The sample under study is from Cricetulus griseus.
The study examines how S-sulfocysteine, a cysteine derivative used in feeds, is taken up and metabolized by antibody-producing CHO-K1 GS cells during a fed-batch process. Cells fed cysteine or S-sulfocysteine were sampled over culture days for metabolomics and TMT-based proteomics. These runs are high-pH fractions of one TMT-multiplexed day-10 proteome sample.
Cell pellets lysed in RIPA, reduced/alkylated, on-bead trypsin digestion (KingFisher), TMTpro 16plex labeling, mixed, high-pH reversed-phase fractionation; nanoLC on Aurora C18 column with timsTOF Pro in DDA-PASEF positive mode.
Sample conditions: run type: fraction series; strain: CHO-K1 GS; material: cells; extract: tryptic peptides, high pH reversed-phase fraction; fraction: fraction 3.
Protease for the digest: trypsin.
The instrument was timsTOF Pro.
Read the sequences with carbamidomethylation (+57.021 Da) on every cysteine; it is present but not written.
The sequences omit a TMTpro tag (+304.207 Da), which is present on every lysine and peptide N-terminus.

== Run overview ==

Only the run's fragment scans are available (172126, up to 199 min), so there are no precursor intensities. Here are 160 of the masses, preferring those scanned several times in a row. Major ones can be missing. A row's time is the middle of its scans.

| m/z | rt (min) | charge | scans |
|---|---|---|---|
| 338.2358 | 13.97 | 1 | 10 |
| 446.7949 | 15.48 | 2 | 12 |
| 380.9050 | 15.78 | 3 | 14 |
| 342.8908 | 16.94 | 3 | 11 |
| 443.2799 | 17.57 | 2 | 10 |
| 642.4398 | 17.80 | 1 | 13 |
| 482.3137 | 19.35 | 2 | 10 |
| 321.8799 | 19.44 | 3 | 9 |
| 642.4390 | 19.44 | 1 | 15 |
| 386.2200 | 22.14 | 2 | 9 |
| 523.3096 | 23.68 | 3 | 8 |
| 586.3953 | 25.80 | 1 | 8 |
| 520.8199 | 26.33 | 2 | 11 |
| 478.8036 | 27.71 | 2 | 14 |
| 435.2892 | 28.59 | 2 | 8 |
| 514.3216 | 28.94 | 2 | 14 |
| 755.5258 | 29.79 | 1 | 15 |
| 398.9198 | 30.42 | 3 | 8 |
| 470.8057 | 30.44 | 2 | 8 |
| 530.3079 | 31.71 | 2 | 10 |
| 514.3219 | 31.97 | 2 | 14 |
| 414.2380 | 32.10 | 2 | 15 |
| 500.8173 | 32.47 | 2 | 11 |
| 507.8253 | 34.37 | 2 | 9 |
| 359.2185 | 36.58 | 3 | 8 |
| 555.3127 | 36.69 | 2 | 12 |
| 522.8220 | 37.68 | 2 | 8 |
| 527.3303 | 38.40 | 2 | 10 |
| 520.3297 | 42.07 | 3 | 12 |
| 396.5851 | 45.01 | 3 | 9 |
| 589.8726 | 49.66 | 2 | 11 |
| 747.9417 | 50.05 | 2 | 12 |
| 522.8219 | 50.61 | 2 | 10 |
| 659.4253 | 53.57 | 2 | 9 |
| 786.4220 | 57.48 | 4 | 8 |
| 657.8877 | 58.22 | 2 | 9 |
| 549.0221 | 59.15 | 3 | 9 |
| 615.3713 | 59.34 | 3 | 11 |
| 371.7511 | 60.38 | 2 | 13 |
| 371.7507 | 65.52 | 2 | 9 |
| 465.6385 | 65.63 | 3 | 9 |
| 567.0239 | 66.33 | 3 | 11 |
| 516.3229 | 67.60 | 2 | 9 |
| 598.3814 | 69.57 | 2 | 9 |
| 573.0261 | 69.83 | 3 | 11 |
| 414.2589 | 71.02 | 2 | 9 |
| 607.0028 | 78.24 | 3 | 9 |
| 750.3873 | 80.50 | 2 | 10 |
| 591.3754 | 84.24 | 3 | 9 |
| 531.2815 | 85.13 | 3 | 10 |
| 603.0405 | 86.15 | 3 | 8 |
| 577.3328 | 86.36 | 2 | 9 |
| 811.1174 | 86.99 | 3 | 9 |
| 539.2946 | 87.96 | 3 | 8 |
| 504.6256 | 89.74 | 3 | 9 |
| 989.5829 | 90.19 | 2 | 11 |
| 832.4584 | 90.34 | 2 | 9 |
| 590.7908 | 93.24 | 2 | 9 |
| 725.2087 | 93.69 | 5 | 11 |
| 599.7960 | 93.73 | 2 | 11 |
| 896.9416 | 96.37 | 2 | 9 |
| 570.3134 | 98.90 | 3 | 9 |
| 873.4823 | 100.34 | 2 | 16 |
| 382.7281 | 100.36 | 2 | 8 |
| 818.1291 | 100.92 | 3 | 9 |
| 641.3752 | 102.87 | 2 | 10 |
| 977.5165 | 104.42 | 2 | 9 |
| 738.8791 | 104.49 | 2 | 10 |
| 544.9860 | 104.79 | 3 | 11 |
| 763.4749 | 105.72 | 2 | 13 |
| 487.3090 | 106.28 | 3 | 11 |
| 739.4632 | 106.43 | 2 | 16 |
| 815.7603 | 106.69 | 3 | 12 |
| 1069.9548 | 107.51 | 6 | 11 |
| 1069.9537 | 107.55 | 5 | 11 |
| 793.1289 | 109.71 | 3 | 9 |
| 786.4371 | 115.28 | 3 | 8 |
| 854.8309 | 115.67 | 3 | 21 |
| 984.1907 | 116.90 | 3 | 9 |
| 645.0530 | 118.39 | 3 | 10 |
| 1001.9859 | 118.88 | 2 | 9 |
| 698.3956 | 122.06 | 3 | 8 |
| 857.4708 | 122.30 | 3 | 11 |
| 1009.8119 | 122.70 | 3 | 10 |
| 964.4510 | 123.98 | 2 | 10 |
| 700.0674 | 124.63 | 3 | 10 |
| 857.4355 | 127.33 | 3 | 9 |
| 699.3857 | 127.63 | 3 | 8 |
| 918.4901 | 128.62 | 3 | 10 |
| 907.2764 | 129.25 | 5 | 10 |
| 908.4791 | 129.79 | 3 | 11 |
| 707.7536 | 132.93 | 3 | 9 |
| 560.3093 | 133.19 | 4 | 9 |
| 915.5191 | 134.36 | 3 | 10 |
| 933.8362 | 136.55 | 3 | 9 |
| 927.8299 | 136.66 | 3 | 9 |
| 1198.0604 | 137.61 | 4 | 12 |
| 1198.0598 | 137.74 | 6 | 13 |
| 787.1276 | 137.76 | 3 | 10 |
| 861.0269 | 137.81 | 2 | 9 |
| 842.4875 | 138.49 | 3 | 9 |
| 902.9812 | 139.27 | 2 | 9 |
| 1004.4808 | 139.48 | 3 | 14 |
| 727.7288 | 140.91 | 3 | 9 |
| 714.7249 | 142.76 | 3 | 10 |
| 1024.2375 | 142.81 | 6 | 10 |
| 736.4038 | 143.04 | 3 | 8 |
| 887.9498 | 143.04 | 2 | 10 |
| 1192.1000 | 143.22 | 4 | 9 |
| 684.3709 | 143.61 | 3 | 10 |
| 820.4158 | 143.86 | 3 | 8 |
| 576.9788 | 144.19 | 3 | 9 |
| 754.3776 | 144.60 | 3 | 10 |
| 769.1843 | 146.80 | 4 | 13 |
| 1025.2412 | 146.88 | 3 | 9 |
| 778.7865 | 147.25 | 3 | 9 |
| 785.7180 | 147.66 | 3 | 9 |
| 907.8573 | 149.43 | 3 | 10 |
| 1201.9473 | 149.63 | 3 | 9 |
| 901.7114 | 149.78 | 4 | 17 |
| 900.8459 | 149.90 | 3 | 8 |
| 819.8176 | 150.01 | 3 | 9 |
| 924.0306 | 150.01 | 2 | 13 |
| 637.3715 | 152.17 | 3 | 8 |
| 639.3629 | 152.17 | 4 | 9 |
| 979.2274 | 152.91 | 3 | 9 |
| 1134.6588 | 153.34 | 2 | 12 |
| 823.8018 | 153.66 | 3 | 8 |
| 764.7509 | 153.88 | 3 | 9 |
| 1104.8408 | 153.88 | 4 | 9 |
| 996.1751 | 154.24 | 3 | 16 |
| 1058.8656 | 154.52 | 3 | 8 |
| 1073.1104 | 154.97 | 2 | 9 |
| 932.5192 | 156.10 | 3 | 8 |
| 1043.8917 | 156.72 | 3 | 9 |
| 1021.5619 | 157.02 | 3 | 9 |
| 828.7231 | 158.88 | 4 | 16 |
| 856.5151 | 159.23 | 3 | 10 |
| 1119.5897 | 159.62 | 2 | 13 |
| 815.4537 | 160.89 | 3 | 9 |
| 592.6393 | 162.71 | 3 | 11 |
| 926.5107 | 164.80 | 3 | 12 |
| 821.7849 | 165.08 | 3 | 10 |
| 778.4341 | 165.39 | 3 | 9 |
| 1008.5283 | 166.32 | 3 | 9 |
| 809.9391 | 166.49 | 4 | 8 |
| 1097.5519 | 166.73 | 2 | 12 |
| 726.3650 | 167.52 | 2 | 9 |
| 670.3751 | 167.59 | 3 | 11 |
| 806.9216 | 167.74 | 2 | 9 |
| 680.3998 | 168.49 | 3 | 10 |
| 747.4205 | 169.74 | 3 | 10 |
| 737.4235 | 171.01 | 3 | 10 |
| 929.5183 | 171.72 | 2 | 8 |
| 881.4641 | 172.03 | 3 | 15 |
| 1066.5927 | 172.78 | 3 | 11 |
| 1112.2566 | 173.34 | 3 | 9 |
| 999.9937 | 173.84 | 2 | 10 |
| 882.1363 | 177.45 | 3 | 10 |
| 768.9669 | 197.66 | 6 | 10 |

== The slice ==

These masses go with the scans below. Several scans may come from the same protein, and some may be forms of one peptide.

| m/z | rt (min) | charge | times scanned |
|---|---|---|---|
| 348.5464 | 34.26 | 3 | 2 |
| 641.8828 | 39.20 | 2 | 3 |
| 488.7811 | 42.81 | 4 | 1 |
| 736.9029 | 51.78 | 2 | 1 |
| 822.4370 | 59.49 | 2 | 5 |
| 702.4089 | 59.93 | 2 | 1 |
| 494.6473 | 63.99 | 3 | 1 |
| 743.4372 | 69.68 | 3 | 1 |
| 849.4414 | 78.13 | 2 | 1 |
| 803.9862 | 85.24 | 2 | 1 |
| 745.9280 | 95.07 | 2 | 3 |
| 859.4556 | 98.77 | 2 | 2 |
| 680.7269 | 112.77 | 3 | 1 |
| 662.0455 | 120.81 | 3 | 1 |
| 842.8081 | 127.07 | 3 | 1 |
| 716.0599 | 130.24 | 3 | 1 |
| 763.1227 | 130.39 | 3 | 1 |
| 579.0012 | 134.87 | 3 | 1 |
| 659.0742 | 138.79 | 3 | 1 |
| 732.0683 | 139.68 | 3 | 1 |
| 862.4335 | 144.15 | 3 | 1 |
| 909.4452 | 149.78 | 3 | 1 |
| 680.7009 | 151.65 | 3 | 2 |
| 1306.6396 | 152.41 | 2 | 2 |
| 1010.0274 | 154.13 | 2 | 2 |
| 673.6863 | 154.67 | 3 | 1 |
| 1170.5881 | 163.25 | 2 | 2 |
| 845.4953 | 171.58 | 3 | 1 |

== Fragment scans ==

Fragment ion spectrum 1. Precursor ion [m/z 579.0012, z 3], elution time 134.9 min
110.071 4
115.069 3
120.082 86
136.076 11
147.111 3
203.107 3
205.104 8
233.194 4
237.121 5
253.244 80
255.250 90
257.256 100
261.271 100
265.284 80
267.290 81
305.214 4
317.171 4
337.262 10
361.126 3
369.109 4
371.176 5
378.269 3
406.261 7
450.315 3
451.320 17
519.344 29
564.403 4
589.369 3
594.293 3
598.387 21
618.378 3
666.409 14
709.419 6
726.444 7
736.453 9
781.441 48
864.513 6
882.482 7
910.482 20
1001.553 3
Putative peptide: TLFDEVQFK (prob. 0.99)
From: Nesprin-1 (Syne1, A0A9J7K3N8)
Labelled peaks: [(120.082, "imm. F"), (781.441, "b4"), (519.344, "b2"), (598.387, "y2"), (910.482, "b5"), (451.320, "y1"), (666.409, "b3"), (882.482, "a5"), (406.261, "b1"), (726.444, "y3"), (709.419, "y3-NH3"), (305.214, "cleaved tag"), (378.269, "a1")]

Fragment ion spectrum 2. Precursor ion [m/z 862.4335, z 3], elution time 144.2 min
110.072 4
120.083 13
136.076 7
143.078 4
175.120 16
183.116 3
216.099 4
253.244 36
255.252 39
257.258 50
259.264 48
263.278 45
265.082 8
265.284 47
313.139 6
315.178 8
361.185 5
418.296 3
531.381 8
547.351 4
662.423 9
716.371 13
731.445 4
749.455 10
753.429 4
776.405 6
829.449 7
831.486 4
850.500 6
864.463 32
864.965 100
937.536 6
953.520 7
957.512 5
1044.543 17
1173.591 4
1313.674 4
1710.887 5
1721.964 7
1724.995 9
Putative peptide: LLMSTSCSDLESQLNQLGER (prob. 0.99)
From: Nesprin-1 (Syne1, A0A9J7K3N8)
Labelled peaks: [(1044.543, "y9"), (175.120, "y1"), (716.371, "y6"), (749.455, "b4"), (662.423, "b3"), (531.381, "b2"), (829.449, "y7"), (937.536, "b6"), (850.500, "b5"), (957.512, "y8"), (361.185, "y3"), (731.445, "b4-H2O"), (1173.591, "y10"), (418.296, "b1")]

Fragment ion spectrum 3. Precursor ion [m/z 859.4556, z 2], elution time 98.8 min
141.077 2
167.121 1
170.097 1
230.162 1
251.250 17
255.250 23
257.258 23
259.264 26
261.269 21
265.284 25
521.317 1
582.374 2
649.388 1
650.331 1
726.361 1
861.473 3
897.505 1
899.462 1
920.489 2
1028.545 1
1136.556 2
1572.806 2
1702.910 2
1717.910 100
Putative peptide: DVNGMVTDMK (prob. 0.90)
From: Nuclear pore complex protein Nup214 (Nup214, A0A9J7JWP6)
Labelled peaks: [(1717.910, "precursor"), (920.489, "b6"), (1136.556, "b8"), (897.505, "y5"), (1028.545, "y6")]

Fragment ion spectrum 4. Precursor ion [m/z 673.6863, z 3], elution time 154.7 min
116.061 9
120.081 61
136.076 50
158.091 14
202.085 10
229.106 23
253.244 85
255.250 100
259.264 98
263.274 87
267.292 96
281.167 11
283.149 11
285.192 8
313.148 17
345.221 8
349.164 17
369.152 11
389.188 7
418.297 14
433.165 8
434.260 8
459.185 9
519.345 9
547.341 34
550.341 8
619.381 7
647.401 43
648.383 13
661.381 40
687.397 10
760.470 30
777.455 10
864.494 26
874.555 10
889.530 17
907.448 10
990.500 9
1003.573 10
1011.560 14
Putative peptide: IENMDTFSNLLYVR (prob. 0.99)
From: Cell division cycle protein 23 homolog (A0A8C2MG62)
Labelled peaks: [(120.081, "imm. F"), (136.076, "imm. Y"), (661.381, "b3"), (547.341, "b2"), (864.494, "y7"), (158.091, "y1-NH3"), (1011.560, "y8"), (418.297, "b1"), (777.455, "y6"), (907.448, "b5"), (519.345, "a2"), (990.500, "b6-H2O"), (550.341, "y4")]

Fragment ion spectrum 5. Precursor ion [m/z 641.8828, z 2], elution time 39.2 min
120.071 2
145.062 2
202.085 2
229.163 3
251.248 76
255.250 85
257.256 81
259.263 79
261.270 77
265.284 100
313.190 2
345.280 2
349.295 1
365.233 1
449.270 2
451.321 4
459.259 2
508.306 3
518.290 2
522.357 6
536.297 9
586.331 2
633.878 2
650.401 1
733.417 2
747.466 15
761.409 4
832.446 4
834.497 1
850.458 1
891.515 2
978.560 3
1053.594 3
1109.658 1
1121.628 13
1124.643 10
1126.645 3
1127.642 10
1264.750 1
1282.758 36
Putative peptide: SGSPQAK (prob. 0.90)
From: Nuclear pore complex protein Nup214 (Nup214, A0A9J7JWP6)
Labelled peaks: [(1282.758, "precursor"), (747.466, "y4"), (536.297, "b3"), (522.357, "y2"), (832.446, "b6"), (761.409, "b5"), (451.321, "y1"), (508.306, "a3"), (518.290, "b3-H2O"), (891.515, "y6"), (733.417, "a5"), (449.270, "b2"), (834.497, "y5")]

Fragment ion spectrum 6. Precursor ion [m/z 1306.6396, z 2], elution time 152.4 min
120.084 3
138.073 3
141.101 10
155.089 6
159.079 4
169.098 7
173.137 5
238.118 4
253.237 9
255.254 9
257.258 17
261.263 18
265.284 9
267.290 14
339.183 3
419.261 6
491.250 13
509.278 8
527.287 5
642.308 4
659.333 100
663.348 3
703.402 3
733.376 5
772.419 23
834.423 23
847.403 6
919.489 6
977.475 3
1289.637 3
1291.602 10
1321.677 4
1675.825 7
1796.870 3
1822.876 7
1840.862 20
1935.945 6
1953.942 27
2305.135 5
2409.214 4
Putative peptide: NQGETPSGDTPGTFFLPASLSAN (prob. 0.90)
From: Cell division cycle protein 23 homolog (A0A8C2MG62)
Labelled peaks: [(659.333, "y7"), (1953.942, "b16"), (772.419, "y8"), (834.423, "b5"), (1840.862, "b15"), (491.250, "y5"), (1291.602, "b10"), (141.101, "internal PA-CO"), (509.278, "internal TFFL"), (169.098, "internal PA"), (1822.876, "b15-H2O"), (419.261, "b1"), (1935.945, "b16-H2O"), (919.489, "y9"), (2305.135, "b20-NH3"), (733.376, "b4"), (642.308, "y7-NH3"), (2409.214, "b21"), (1321.677, "y13"), (663.348, "internal PGTFFL")]

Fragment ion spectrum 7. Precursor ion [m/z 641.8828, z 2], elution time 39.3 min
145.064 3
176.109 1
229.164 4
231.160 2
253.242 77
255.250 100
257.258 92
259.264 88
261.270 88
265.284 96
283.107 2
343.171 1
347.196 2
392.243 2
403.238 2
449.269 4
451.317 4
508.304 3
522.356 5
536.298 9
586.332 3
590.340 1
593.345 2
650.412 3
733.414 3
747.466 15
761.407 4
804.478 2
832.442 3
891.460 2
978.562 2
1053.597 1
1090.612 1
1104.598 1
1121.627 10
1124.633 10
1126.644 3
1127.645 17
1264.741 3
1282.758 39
The same precursor as scan 5 and at about the same time. The peaks in common include that scan's b2, b3, b5, b6, y1, y2 and y4.
Putative peptide: SGSPQAK (prob. 0.90)
From: Nuclear pore complex protein Nup214 (Nup214, A0A9J7JWP6)
Labelled peaks: [(1282.758, "precursor"), (747.466, "y4"), (536.298, "b3"), (522.356, "y2"), (761.407, "b5"), (451.317, "y1"), (449.269, "b2"), (832.442, "b6"), (650.412, "y3"), (733.414, "a5"), (508.304, "a3"), (392.243, "b1")]

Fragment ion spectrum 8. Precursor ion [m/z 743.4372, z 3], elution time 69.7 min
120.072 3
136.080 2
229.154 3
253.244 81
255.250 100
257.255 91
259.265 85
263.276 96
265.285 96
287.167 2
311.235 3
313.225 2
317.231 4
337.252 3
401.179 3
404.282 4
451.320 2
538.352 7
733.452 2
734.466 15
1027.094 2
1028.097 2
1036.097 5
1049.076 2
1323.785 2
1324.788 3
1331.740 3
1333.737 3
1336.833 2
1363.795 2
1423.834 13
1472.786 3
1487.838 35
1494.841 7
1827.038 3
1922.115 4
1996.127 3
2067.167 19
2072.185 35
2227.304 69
Putative peptide: VGQAEDSAKPVSK (prob. 0.90)
From: Nuclear pore complex protein Nup214 (Nup214, A0A9J7JWP6)
Labelled peaks: [(734.466, "y4"), (1494.841, "b9"), (538.352, "y2"), (404.282, "b1"), (451.320, "y1")]

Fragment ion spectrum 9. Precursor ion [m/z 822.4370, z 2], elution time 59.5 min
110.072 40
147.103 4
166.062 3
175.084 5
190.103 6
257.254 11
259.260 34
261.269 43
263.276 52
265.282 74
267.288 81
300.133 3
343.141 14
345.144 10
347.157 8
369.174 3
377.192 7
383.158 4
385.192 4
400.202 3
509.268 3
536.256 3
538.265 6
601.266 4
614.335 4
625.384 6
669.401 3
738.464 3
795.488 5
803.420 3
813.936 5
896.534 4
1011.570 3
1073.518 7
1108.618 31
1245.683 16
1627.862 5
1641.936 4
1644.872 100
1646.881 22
Putative peptide: no reliable match

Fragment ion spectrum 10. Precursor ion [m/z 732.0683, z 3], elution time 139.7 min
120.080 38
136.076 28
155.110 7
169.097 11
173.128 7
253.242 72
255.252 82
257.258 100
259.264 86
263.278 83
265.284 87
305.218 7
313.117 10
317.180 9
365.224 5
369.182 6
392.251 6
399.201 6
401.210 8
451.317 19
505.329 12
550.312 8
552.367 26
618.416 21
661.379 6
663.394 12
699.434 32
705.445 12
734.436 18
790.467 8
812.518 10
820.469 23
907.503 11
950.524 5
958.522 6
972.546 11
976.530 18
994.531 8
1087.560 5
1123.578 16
Putative peptide: SILSDSSEVCLFTK (prob. 0.99)
From: Ribosomal L1 domain-containing protein 1 (Rsl1d1, G3GWL7)
Labelled peaks: [(120.080, "imm. F"), (699.434, "y3"), (552.367, "y2"), (820.469, "b5"), (618.416, "b3"), (451.317, "y1"), (976.530, "b7-H2O"), (1123.578, "b8"), (705.445, "b4"), (505.329, "b2"), (907.503, "b6"), (972.546, "y5"), (812.518, "y4"), (994.531, "b7")]

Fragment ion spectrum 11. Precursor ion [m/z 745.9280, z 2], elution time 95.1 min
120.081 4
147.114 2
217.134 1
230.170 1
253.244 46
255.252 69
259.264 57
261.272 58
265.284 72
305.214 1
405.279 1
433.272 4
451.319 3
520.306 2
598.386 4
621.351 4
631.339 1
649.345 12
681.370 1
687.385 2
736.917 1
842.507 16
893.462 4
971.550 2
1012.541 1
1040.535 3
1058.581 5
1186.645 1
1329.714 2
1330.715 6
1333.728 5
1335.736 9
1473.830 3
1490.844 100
Putative peptide: QSEPFFK (prob. 0.70)
Labelled peaks: [(1490.844, "precursor"), (842.507, "y4"), (649.345, "b3"), (1058.581, "y6"), (433.272, "b1"), (893.462, "b5"), (598.386, "y2"), (621.351, "a3"), (120.081, "imm. F"), (451.319, "y1"), (1040.535, "b6"), (520.306, "b2"), (971.550, "y5"), (736.917, "precursor-H2O++"), (405.279, "a1"), (631.339, "b3-H2O"), (305.214, "cleaved tag"), (1012.541, "a6")]

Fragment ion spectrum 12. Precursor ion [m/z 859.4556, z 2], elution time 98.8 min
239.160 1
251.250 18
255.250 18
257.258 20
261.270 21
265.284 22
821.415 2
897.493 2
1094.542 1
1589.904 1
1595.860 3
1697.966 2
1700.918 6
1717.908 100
Putative peptide: DVNGMVTDMK (prob. 0.60)
From: Nuclear pore complex protein Nup214 (Nup214, A0A9J7JWP6), if the peptide is right
Labelled peaks: [(1717.908, "precursor"), (821.415, "b5"), (897.493, "y5")]

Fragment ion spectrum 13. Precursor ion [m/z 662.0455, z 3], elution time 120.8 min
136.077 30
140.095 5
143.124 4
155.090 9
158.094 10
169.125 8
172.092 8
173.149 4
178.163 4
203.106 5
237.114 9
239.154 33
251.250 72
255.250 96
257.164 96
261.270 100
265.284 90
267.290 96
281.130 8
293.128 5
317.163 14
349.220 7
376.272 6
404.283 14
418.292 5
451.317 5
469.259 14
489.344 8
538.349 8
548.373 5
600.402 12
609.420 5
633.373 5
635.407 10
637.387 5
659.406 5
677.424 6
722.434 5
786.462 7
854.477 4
Putative peptide: VPVGETFLDSPSK (prob. 0.90)
From: Supervillin (Svil, A0A8C2LUD8)
Labelled peaks: [(404.283, "b1"), (600.402, "b3"), (635.407, "y3"), (538.349, "y2"), (786.462, "b5"), (722.434, "y4"), (451.317, "y1")]

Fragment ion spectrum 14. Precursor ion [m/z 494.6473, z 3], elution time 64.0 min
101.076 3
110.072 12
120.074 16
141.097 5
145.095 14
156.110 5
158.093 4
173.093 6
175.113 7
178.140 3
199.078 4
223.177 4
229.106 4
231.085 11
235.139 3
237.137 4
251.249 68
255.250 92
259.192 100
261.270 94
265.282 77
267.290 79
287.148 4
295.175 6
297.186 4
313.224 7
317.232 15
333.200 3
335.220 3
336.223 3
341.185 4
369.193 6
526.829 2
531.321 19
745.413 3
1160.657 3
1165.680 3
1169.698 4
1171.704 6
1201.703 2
Putative peptide: KVDTAALR (prob. 0.90)
From: Nesprin-1 (Syne1, A0A9J7K3N8)
Labelled peaks: [(531.321, "y5"), (158.093, "y1-NH3"), (745.413, "y7"), (526.829, "b4++")]

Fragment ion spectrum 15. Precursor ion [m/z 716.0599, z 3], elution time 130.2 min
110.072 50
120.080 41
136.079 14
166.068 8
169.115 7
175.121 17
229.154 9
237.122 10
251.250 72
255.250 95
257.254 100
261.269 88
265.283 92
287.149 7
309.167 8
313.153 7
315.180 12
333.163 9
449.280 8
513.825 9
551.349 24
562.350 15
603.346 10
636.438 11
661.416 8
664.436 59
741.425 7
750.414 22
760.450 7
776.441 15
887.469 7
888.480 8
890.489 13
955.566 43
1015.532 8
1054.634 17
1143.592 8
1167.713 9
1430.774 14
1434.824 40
Putative peptide: GSLVDNIQQHFLLSDR (prob. 0.99)
From: Acidic fibroblast growth factor intracellular-binding protein isoform X1 (Fibp, A0A9J7FT67)
Labelled peaks: [(110.072, "imm. H"), (120.080, "imm. F"), (750.414, "y6"), (175.121, "y1"), (562.350, "b3"), (776.441, "b5"), (890.489, "b6"), (603.346, "y5"), (237.122, "y4-NH3++"), (1015.532, "y8"), (1143.592, "y9"), (661.416, "b4"), (888.480, "y7 isotope"), (887.469, "y7")]

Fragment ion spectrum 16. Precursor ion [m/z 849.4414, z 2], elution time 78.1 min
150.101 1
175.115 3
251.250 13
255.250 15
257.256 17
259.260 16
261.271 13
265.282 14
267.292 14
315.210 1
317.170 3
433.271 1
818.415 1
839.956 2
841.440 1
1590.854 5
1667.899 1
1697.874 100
Putative peptide: QWSLASSQTTER (prob. 0.60)
From: Nesprin-1 (Syne1, A0A9J7K3N8), if the peptide is right
Labelled peaks: [(1697.874, "precursor"), (433.271, "b1")]

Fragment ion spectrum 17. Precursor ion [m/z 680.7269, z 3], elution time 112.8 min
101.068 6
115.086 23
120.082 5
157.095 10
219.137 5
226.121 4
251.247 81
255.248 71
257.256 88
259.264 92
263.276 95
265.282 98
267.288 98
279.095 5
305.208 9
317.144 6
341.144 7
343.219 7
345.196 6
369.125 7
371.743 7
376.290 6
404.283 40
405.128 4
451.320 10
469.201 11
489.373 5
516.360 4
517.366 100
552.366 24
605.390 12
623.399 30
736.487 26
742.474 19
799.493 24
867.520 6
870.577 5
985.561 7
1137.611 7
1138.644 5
Putative peptide: VIPQGADSTMLATK (prob. 0.99)
From: Nuclear pore complex protein Nup214 (Nup214, A0A9J7JWP6)
Labelled peaks: [(517.366, "b2"), (404.283, "b1"), (623.399, "y3"), (736.487, "y4"), (552.366, "y2"), (799.493, "b5"), (742.474, "b4"), (605.390, "y3-H2O"), (469.201, "internal PQGAD"), (451.320, "y1"), (985.561, "b7"), (376.290, "a1"), (867.520, "y5"), (489.373, "a2")]

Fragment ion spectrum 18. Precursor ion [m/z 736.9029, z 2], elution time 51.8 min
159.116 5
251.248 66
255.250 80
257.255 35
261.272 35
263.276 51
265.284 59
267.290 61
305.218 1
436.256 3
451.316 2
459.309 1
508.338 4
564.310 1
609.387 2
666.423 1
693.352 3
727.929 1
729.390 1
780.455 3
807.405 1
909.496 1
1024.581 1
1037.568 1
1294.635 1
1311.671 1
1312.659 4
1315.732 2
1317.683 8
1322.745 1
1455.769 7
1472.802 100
Putative peptide: MQENGTGK (prob. 0.90)
From: Ribosomal L1 domain-containing protein 1 (Rsl1d1, G3GWL7)
Labelled peaks: [(1472.802, "precursor"), (508.338, "y2"), (693.352, "b3"), (780.455, "y5"), (436.256, "b1"), (609.387, "y3"), (451.316, "y1"), (564.310, "b2"), (807.405, "b4"), (666.423, "y4"), (909.496, "y6"), (1037.568, "y7")]

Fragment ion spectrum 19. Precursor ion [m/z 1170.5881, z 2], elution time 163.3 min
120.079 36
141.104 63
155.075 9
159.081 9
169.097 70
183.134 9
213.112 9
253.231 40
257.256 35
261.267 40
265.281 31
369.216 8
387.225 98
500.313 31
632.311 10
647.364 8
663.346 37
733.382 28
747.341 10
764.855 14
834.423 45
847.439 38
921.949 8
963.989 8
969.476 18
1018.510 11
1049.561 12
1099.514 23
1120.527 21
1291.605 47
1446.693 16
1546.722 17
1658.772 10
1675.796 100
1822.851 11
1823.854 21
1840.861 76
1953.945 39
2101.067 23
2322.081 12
Relative to scan 6, the neutral mass is about 272.10 Da lighter. Shared peaks include scan 6's b4, b5, b10, b15 and b16. Shifted by that mass: scan 6's y7 to 387.225 (y4 here), y8 to 500.313 (y5 here), y13 to 1049.561 (y10 here).
Putative peptide: NQGETPSGDTPGTFFLPASL (prob. 0.90)
From: Cell division cycle protein 23 homolog (A0A8C2MG62)
Labelled peaks: [(1675.796, "b14-H2O"), (387.225, "y4"), (1840.861, "b15"), (169.097, "internal PA"), (1291.605, "b10"), (834.423, "b5"), (1953.945, "b16"), (663.346, "internal PGTFFL"), (120.079, "imm. F"), (500.313, "y5"), (733.382, "b4"), (1823.854, "b15-NH3"), (1546.722, "b13"), (1049.561, "y10"), (1018.510, "b7"), (1822.851, "b15-H2O"), (369.216, "y4-H2O")]

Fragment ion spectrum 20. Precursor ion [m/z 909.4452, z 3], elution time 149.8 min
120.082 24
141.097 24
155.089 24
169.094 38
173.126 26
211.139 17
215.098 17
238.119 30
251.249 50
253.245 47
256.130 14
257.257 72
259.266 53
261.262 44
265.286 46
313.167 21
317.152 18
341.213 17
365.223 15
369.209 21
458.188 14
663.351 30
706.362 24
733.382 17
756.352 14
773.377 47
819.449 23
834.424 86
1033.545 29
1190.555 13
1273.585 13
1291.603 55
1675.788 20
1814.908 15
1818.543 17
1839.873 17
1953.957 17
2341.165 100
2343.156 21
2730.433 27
Against scan 6, this peptide measures about 114.05 Da heavier. Shared peaks include scan 6's b4, b5, b10 and b16. Shifted by that mass: scan 6's y7 to 773.377 (y8 here), y9 to 1033.545 (y10 here).
Putative peptide: NQGETPSGDTPGTFFLPASLSANN (prob. 0.90)
From: Cell division cycle protein 23 homolog (A0A8C2MG62)
Labelled peaks: [(834.424, "b5"), (1291.603, "b10"), (773.377, "y8"), (238.119, "internal TPG-H2O"), (663.351, "internal PGTFFL"), (1033.545, "y10"), (120.082, "imm. F"), (1675.788, "b14-H2O"), (733.382, "b4"), (1953.957, "b16"), (458.188, "internal PSGDT"), (756.352, "y8-NH3"), (256.130, "internal TPG"), (1273.585, "b10-H2O"), (1190.555, "b9")]

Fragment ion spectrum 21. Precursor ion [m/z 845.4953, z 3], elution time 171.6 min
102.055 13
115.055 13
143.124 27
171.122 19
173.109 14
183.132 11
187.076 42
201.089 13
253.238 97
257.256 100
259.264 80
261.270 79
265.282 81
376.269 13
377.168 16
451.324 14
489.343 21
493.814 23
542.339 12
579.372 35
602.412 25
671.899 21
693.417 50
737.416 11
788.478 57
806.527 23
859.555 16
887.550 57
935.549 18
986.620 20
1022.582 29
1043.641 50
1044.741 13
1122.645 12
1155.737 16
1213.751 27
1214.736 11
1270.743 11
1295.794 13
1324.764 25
Putative peptide: ALLGEVVGLGEAVSELNQK (prob. 0.99)
From: Nesprin-1 (Syne1, A0A9J7K3N8)
Labelled peaks: [(788.478, "b5"), (887.550, "b6"), (693.417, "y3"), (1043.641, "b8"), (579.372, "y2"), (1022.582, "y6"), (1213.751, "b10"), (602.412, "b3"), (1324.764, "b11-H2O"), (489.343, "b2"), (986.620, "b7"), (935.549, "y5"), (859.555, "a6"), (451.324, "y1"), (102.055, "imm. E"), (737.416, "y11-H2O++")]

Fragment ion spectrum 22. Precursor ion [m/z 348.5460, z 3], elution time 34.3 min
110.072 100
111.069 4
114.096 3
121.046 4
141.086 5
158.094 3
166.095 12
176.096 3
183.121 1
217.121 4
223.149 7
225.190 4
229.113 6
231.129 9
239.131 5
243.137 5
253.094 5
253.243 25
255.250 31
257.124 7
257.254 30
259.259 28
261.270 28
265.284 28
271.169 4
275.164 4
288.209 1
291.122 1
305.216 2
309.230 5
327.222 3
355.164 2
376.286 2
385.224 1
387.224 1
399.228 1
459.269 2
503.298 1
Putative peptide: no reliable match

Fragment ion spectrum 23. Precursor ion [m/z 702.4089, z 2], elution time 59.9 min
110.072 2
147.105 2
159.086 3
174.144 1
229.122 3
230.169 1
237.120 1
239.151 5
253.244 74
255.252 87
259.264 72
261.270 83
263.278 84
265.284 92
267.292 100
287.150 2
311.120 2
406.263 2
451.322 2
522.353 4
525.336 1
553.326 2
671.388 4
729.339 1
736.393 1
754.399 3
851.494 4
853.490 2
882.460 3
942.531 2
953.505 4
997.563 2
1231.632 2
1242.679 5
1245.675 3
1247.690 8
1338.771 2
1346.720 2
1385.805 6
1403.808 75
Putative peptide: TFSNQAK (prob. 0.65)
From: Nuclear pore complex protein Nup214 (Nup214, A0A9J7JWP6), if the peptide is right
Labelled peaks: [(1403.808, "precursor"), (522.353, "y2"), (851.494, "y5"), (953.505, "b6"), (882.460, "b5"), (754.399, "b4"), (406.263, "b1"), (553.326, "b2"), (451.322, "y1"), (525.336, "a2"), (736.393, "b4-H2O")]

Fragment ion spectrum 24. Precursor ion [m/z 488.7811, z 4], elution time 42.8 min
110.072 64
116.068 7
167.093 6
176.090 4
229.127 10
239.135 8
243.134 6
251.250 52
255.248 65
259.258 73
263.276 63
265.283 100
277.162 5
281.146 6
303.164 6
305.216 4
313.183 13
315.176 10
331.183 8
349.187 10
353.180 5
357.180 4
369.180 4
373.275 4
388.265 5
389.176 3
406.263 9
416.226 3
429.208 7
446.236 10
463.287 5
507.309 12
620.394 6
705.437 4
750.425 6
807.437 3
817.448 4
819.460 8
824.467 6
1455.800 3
Putative peptide: TTIESHTKPSSR (prob. 0.90)
From: Nuclear pore complex protein Nup214 (Nup214, A0A9J7JWP6)
Labelled peaks: [(110.072, "imm. H"), (507.309, "b2"), (349.187, "y3"), (446.236, "y4"), (406.263, "b1"), (429.208, "y4-NH3"), (620.394, "b3"), (305.216, "cleaved tag")]

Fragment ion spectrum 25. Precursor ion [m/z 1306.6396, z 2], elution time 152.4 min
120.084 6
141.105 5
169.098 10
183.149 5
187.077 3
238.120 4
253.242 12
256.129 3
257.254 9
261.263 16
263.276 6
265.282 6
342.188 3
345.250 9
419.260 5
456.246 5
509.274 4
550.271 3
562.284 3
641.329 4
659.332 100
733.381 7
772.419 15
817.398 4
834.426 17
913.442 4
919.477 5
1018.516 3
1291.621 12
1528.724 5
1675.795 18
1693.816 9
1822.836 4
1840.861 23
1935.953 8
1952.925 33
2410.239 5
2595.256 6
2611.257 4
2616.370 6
The same precursor as scan 6 and at about the same time. Recurring here: scan 6's b1, b4, b5, b10, b15, y7, y8 and y9.
Putative peptide: NQGETPSGDTPGTFFLPASLSAN (prob. 0.90)
From: Cell division cycle protein 23 homolog (A0A8C2MG62)
Labelled peaks: [(659.332, "y7"), (1840.861, "b15"), (1675.795, "b14-H2O"), (834.426, "b5"), (772.419, "y8"), (1291.621, "b10"), (169.098, "internal PA"), (1693.816, "b14"), (1935.953, "b16-H2O"), (733.381, "b4"), (419.260, "b1"), (456.246, "internal PASLS"), (1528.724, "b13-H2O"), (919.477, "y9"), (238.120, "internal TPG-H2O"), (817.398, "b5-NH3"), (641.329, "y7-H2O"), (509.274, "internal TFFL"), (1822.836, "b15-H2O"), (562.284, "y6"), (550.271, "internal PGTFF"), (256.129, "internal TPG"), (1018.516, "b7")]

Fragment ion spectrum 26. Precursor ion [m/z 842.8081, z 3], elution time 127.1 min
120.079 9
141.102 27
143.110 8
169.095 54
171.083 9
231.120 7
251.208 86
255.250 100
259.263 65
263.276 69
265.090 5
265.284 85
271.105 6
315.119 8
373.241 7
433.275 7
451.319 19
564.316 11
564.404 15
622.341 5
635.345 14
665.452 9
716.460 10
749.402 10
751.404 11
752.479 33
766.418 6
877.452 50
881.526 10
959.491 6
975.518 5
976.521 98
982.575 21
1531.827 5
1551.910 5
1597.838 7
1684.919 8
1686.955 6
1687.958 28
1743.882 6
Putative peptide: QMANQVPAVSTLTESTLK (prob. 0.99)
From: Nuclear pore complex protein Nup214 (Nup214, A0A9J7JWP6)
Labelled peaks: [(976.521, "b6"), (877.452, "b5"), (752.479, "y4"), (982.575, "y6"), (451.319, "y1"), (564.404, "y2"), (635.345, "b3"), (564.316, "b2"), (881.526, "y5"), (749.402, "b4"), (665.452, "y3"), (433.275, "b1"), (959.491, "b6-NH3")]

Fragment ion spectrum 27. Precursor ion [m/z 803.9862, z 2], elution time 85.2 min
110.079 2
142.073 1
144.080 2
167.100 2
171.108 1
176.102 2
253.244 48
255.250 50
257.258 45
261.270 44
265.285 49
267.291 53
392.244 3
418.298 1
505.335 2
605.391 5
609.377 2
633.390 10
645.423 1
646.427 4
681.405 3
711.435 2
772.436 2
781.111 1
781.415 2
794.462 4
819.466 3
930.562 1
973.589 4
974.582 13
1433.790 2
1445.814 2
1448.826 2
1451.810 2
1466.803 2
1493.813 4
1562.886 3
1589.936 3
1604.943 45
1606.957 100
Putative peptide: SLQPPVTEK (prob. 0.90)
From: Nuclear pore complex protein Nup214 (Nup214, A0A9J7JWP6)
Labelled peaks: [(1606.957, "precursor"), (974.582, "y6"), (633.390, "b3"), (605.391, "a3"), (681.405, "y3"), (392.244, "b1"), (505.335, "b2")]

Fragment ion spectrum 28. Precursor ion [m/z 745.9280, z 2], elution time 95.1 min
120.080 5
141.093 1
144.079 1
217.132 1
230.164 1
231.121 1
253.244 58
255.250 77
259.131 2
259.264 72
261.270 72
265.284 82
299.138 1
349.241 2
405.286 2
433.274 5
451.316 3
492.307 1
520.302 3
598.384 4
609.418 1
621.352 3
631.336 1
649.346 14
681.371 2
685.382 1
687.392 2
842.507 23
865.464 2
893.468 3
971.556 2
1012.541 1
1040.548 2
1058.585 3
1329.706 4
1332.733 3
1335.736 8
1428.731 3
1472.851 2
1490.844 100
Putative peptide: QSEPFFK (prob. 0.60)
Labelled peaks: [(1490.844, "precursor"), (842.507, "y4"), (649.346, "b3"), (120.080, "imm. F"), (433.274, "b1"), (598.384, "y2"), (1058.585, "y6"), (621.352, "a3"), (451.316, "y1"), (893.468, "b5"), (520.302, "b2"), (1040.548, "b6"), (405.286, "a1"), (971.556, "y5"), (1012.541, "a6"), (631.336, "b3-H2O"), (492.307, "a2")]

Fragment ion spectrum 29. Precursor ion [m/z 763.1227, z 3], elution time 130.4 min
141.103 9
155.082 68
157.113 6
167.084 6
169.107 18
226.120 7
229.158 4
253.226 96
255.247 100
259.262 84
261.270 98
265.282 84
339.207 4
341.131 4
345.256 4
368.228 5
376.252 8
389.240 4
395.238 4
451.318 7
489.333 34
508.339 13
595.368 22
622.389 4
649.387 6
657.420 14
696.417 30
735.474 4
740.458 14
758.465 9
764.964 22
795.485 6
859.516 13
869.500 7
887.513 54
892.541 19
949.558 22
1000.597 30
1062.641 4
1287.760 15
Putative peptide: ALPATEIPGALGPVTSGK (prob. 0.99)
From: Ribosomal L1 domain-containing protein 1 (Rsl1d1, G3GWL7)
Labelled peaks: [(887.513, "b6"), (489.333, "b2"), (1000.597, "b7"), (696.417, "y4"), (595.368, "y3"), (949.558, "y7"), (892.541, "y6"), (1287.760, "y11"), (740.458, "b5-H2O"), (657.420, "b4"), (859.516, "a6"), (508.339, "y2"), (758.465, "b5"), (376.252, "b1"), (869.500, "b6-H2O"), (451.318, "y1"), (795.485, "y5"), (1062.641, "y8"), (389.240, "y5-H2O++")]

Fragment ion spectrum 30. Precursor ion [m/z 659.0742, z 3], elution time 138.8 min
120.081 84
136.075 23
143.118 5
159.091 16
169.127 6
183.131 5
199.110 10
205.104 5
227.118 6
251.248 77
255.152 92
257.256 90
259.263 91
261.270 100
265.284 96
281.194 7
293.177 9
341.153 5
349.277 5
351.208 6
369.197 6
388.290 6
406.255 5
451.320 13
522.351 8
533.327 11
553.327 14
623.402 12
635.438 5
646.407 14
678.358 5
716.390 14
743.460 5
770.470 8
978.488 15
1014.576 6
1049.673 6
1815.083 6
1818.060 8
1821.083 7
Putative peptide: IVEPVDGLNVALK (prob. 0.90)
From: Nuclear pore complex protein Nup214 (Nup214, A0A9J7JWP6)
Labelled peaks: [(646.407, "b3"), (451.320, "y1"), (1014.576, "b7"), (743.460, "b4"), (635.438, "y3")]

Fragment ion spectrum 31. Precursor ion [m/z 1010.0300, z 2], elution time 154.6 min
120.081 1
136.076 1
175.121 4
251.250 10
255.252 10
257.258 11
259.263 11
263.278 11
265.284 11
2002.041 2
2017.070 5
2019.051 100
Putative peptide: IENMDTFSNLLYVR (prob. 0.60)
From: Cell division cycle protein 23 homolog (A0A8C2MG62), if the peptide is right
Labelled peaks: [(2019.051, "precursor"), (175.121, "y1"), (120.081, "imm. F"), (136.076, "imm. Y")]

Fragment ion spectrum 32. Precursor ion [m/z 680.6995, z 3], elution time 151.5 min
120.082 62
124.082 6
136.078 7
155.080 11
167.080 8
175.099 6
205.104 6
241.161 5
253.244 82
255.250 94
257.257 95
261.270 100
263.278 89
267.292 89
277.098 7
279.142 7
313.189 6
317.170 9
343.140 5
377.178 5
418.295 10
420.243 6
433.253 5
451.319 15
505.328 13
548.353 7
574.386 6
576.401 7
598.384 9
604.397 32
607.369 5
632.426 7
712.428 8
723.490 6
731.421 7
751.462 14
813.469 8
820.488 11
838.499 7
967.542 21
Putative peptide: LSVFSEMETNFK (prob. 0.99)
From: Acidic fibroblast growth factor intracellular-binding protein isoform X1 (Fibp, A0A9J7FT67)
Labelled peaks: [(120.082, "imm. F"), (604.397, "b3"), (967.542, "b6"), (451.319, "y1"), (751.462, "b4"), (505.328, "b2"), (820.488, "b5-H2O"), (418.295, "b1"), (598.384, "y2"), (712.428, "y3"), (813.469, "y4"), (576.401, "a3"), (838.499, "b5")]

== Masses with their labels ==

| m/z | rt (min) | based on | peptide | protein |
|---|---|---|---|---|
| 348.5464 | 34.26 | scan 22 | unknown | - |
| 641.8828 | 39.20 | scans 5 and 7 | SGSPQAK | Nup214 |
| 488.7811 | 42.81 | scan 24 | TTIESHTKPSSR | Nup214 |
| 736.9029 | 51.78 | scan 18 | MQENGTGK | Rsl1d1 |
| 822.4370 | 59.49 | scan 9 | unknown | - |
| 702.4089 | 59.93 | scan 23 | TFSNQAK (uncertain) | Nup214, if the peptide is right |
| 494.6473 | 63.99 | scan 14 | KVDTAALR | Syne1 |
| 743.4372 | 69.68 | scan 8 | VGQAEDSAKPVSK | Nup214 |
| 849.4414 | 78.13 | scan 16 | QWSLASSQTTER (uncertain) | Syne1, if the peptide is right |
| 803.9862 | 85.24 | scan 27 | SLQPPVTEK | Nup214 |
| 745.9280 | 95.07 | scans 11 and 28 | QSEPFFK (uncertain) | - |
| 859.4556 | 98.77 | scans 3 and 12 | DVNGMVTDMK | Nup214 |
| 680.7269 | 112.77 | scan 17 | VIPQGADSTMLATK | Nup214 |
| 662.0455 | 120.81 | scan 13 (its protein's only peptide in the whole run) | VPVGETFLDSPSK | Svil (rests on one peptide) |
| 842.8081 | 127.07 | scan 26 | QMANQVPAVSTLTESTLK | Nup214 |
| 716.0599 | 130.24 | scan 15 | GSLVDNIQQHFLLSDR | Fibp |
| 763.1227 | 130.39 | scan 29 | ALPATEIPGALGPVTSGK | Rsl1d1 |
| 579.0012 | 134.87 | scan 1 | TLFDEVQFK | Syne1 |
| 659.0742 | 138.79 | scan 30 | IVEPVDGLNVALK | Nup214 |
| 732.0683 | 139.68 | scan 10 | SILSDSSEVCLFTK | Rsl1d1 |
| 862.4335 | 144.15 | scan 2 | LLMSTSCSDLESQLNQLGER | Syne1 |
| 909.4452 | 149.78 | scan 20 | NQGETPSGDTPGTFFLPASLSANN | Cell division cycle protein 23 homolog (A0A8C2MG62) |
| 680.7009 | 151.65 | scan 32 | LSVFSEMETNFK | Fibp |
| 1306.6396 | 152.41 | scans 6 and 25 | NQGETPSGDTPGTFFLPASLSAN | Cell division cycle protein 23 homolog (A0A8C2MG62) |
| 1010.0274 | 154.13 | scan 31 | IENMDTFSNLLYVR (uncertain) | Cell division cycle protein 23 homolog (A0A8C2MG62), if the peptide is right |
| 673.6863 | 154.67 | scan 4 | IENMDTFSNLLYVR | Cell division cycle protein 23 homolog (A0A8C2MG62) |
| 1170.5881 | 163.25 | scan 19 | NQGETPSGDTPGTFFLPASL | Cell division cycle protein 23 homolog (A0A8C2MG62) |
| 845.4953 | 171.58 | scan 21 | ALLGEVVGLGEAVSELNQK | Syne1 |

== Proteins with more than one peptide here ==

- Scans 1, 2, 14 and 21: 4 peptides of Nesprin-1 (Syne1, A0A9J7K3N8). These scans cover residues 4706-4724, 6745-6764, 6860-6867 and 7591-7599 of its 8807 residues. Scan 16 may belong here too.
- Scans 3, 5, 7, 8, 17, 24, 26, 27 and 30: 8 peptides of Nuclear pore complex protein Nup214 (Nup214, A0A9J7JWP6). These scans cover residues 80-92, 147-156, 673-688, 917-928, 1054-1067, 1094-1111 and 1340-1352 of its 2079 residues. Scans 12 and 23 may belong here too.
- Scans 4, 6, 19, 20 and 25: 4 peptides of Cell division cycle protein 23 homolog (A0A8C2MG62). These scans cover residues 315-328 and 576-599 of its 615 residues. Scan 31 may belong here too.
- Scans 10, 18 and 29: 3 peptides of Ribosomal L1 domain-containing protein 1 (Rsl1d1, G3GWL7). These scans cover residues 84-97, 362-369 and 388-405 of its 442 residues.
- Scans 15 and 32: 2 peptides of Acidic fibroblast growth factor intracellular-binding protein isoform X1 (Fibp, A0A9J7FT67). These scans cover residues 153-168 and 269-280 of its 364 residues.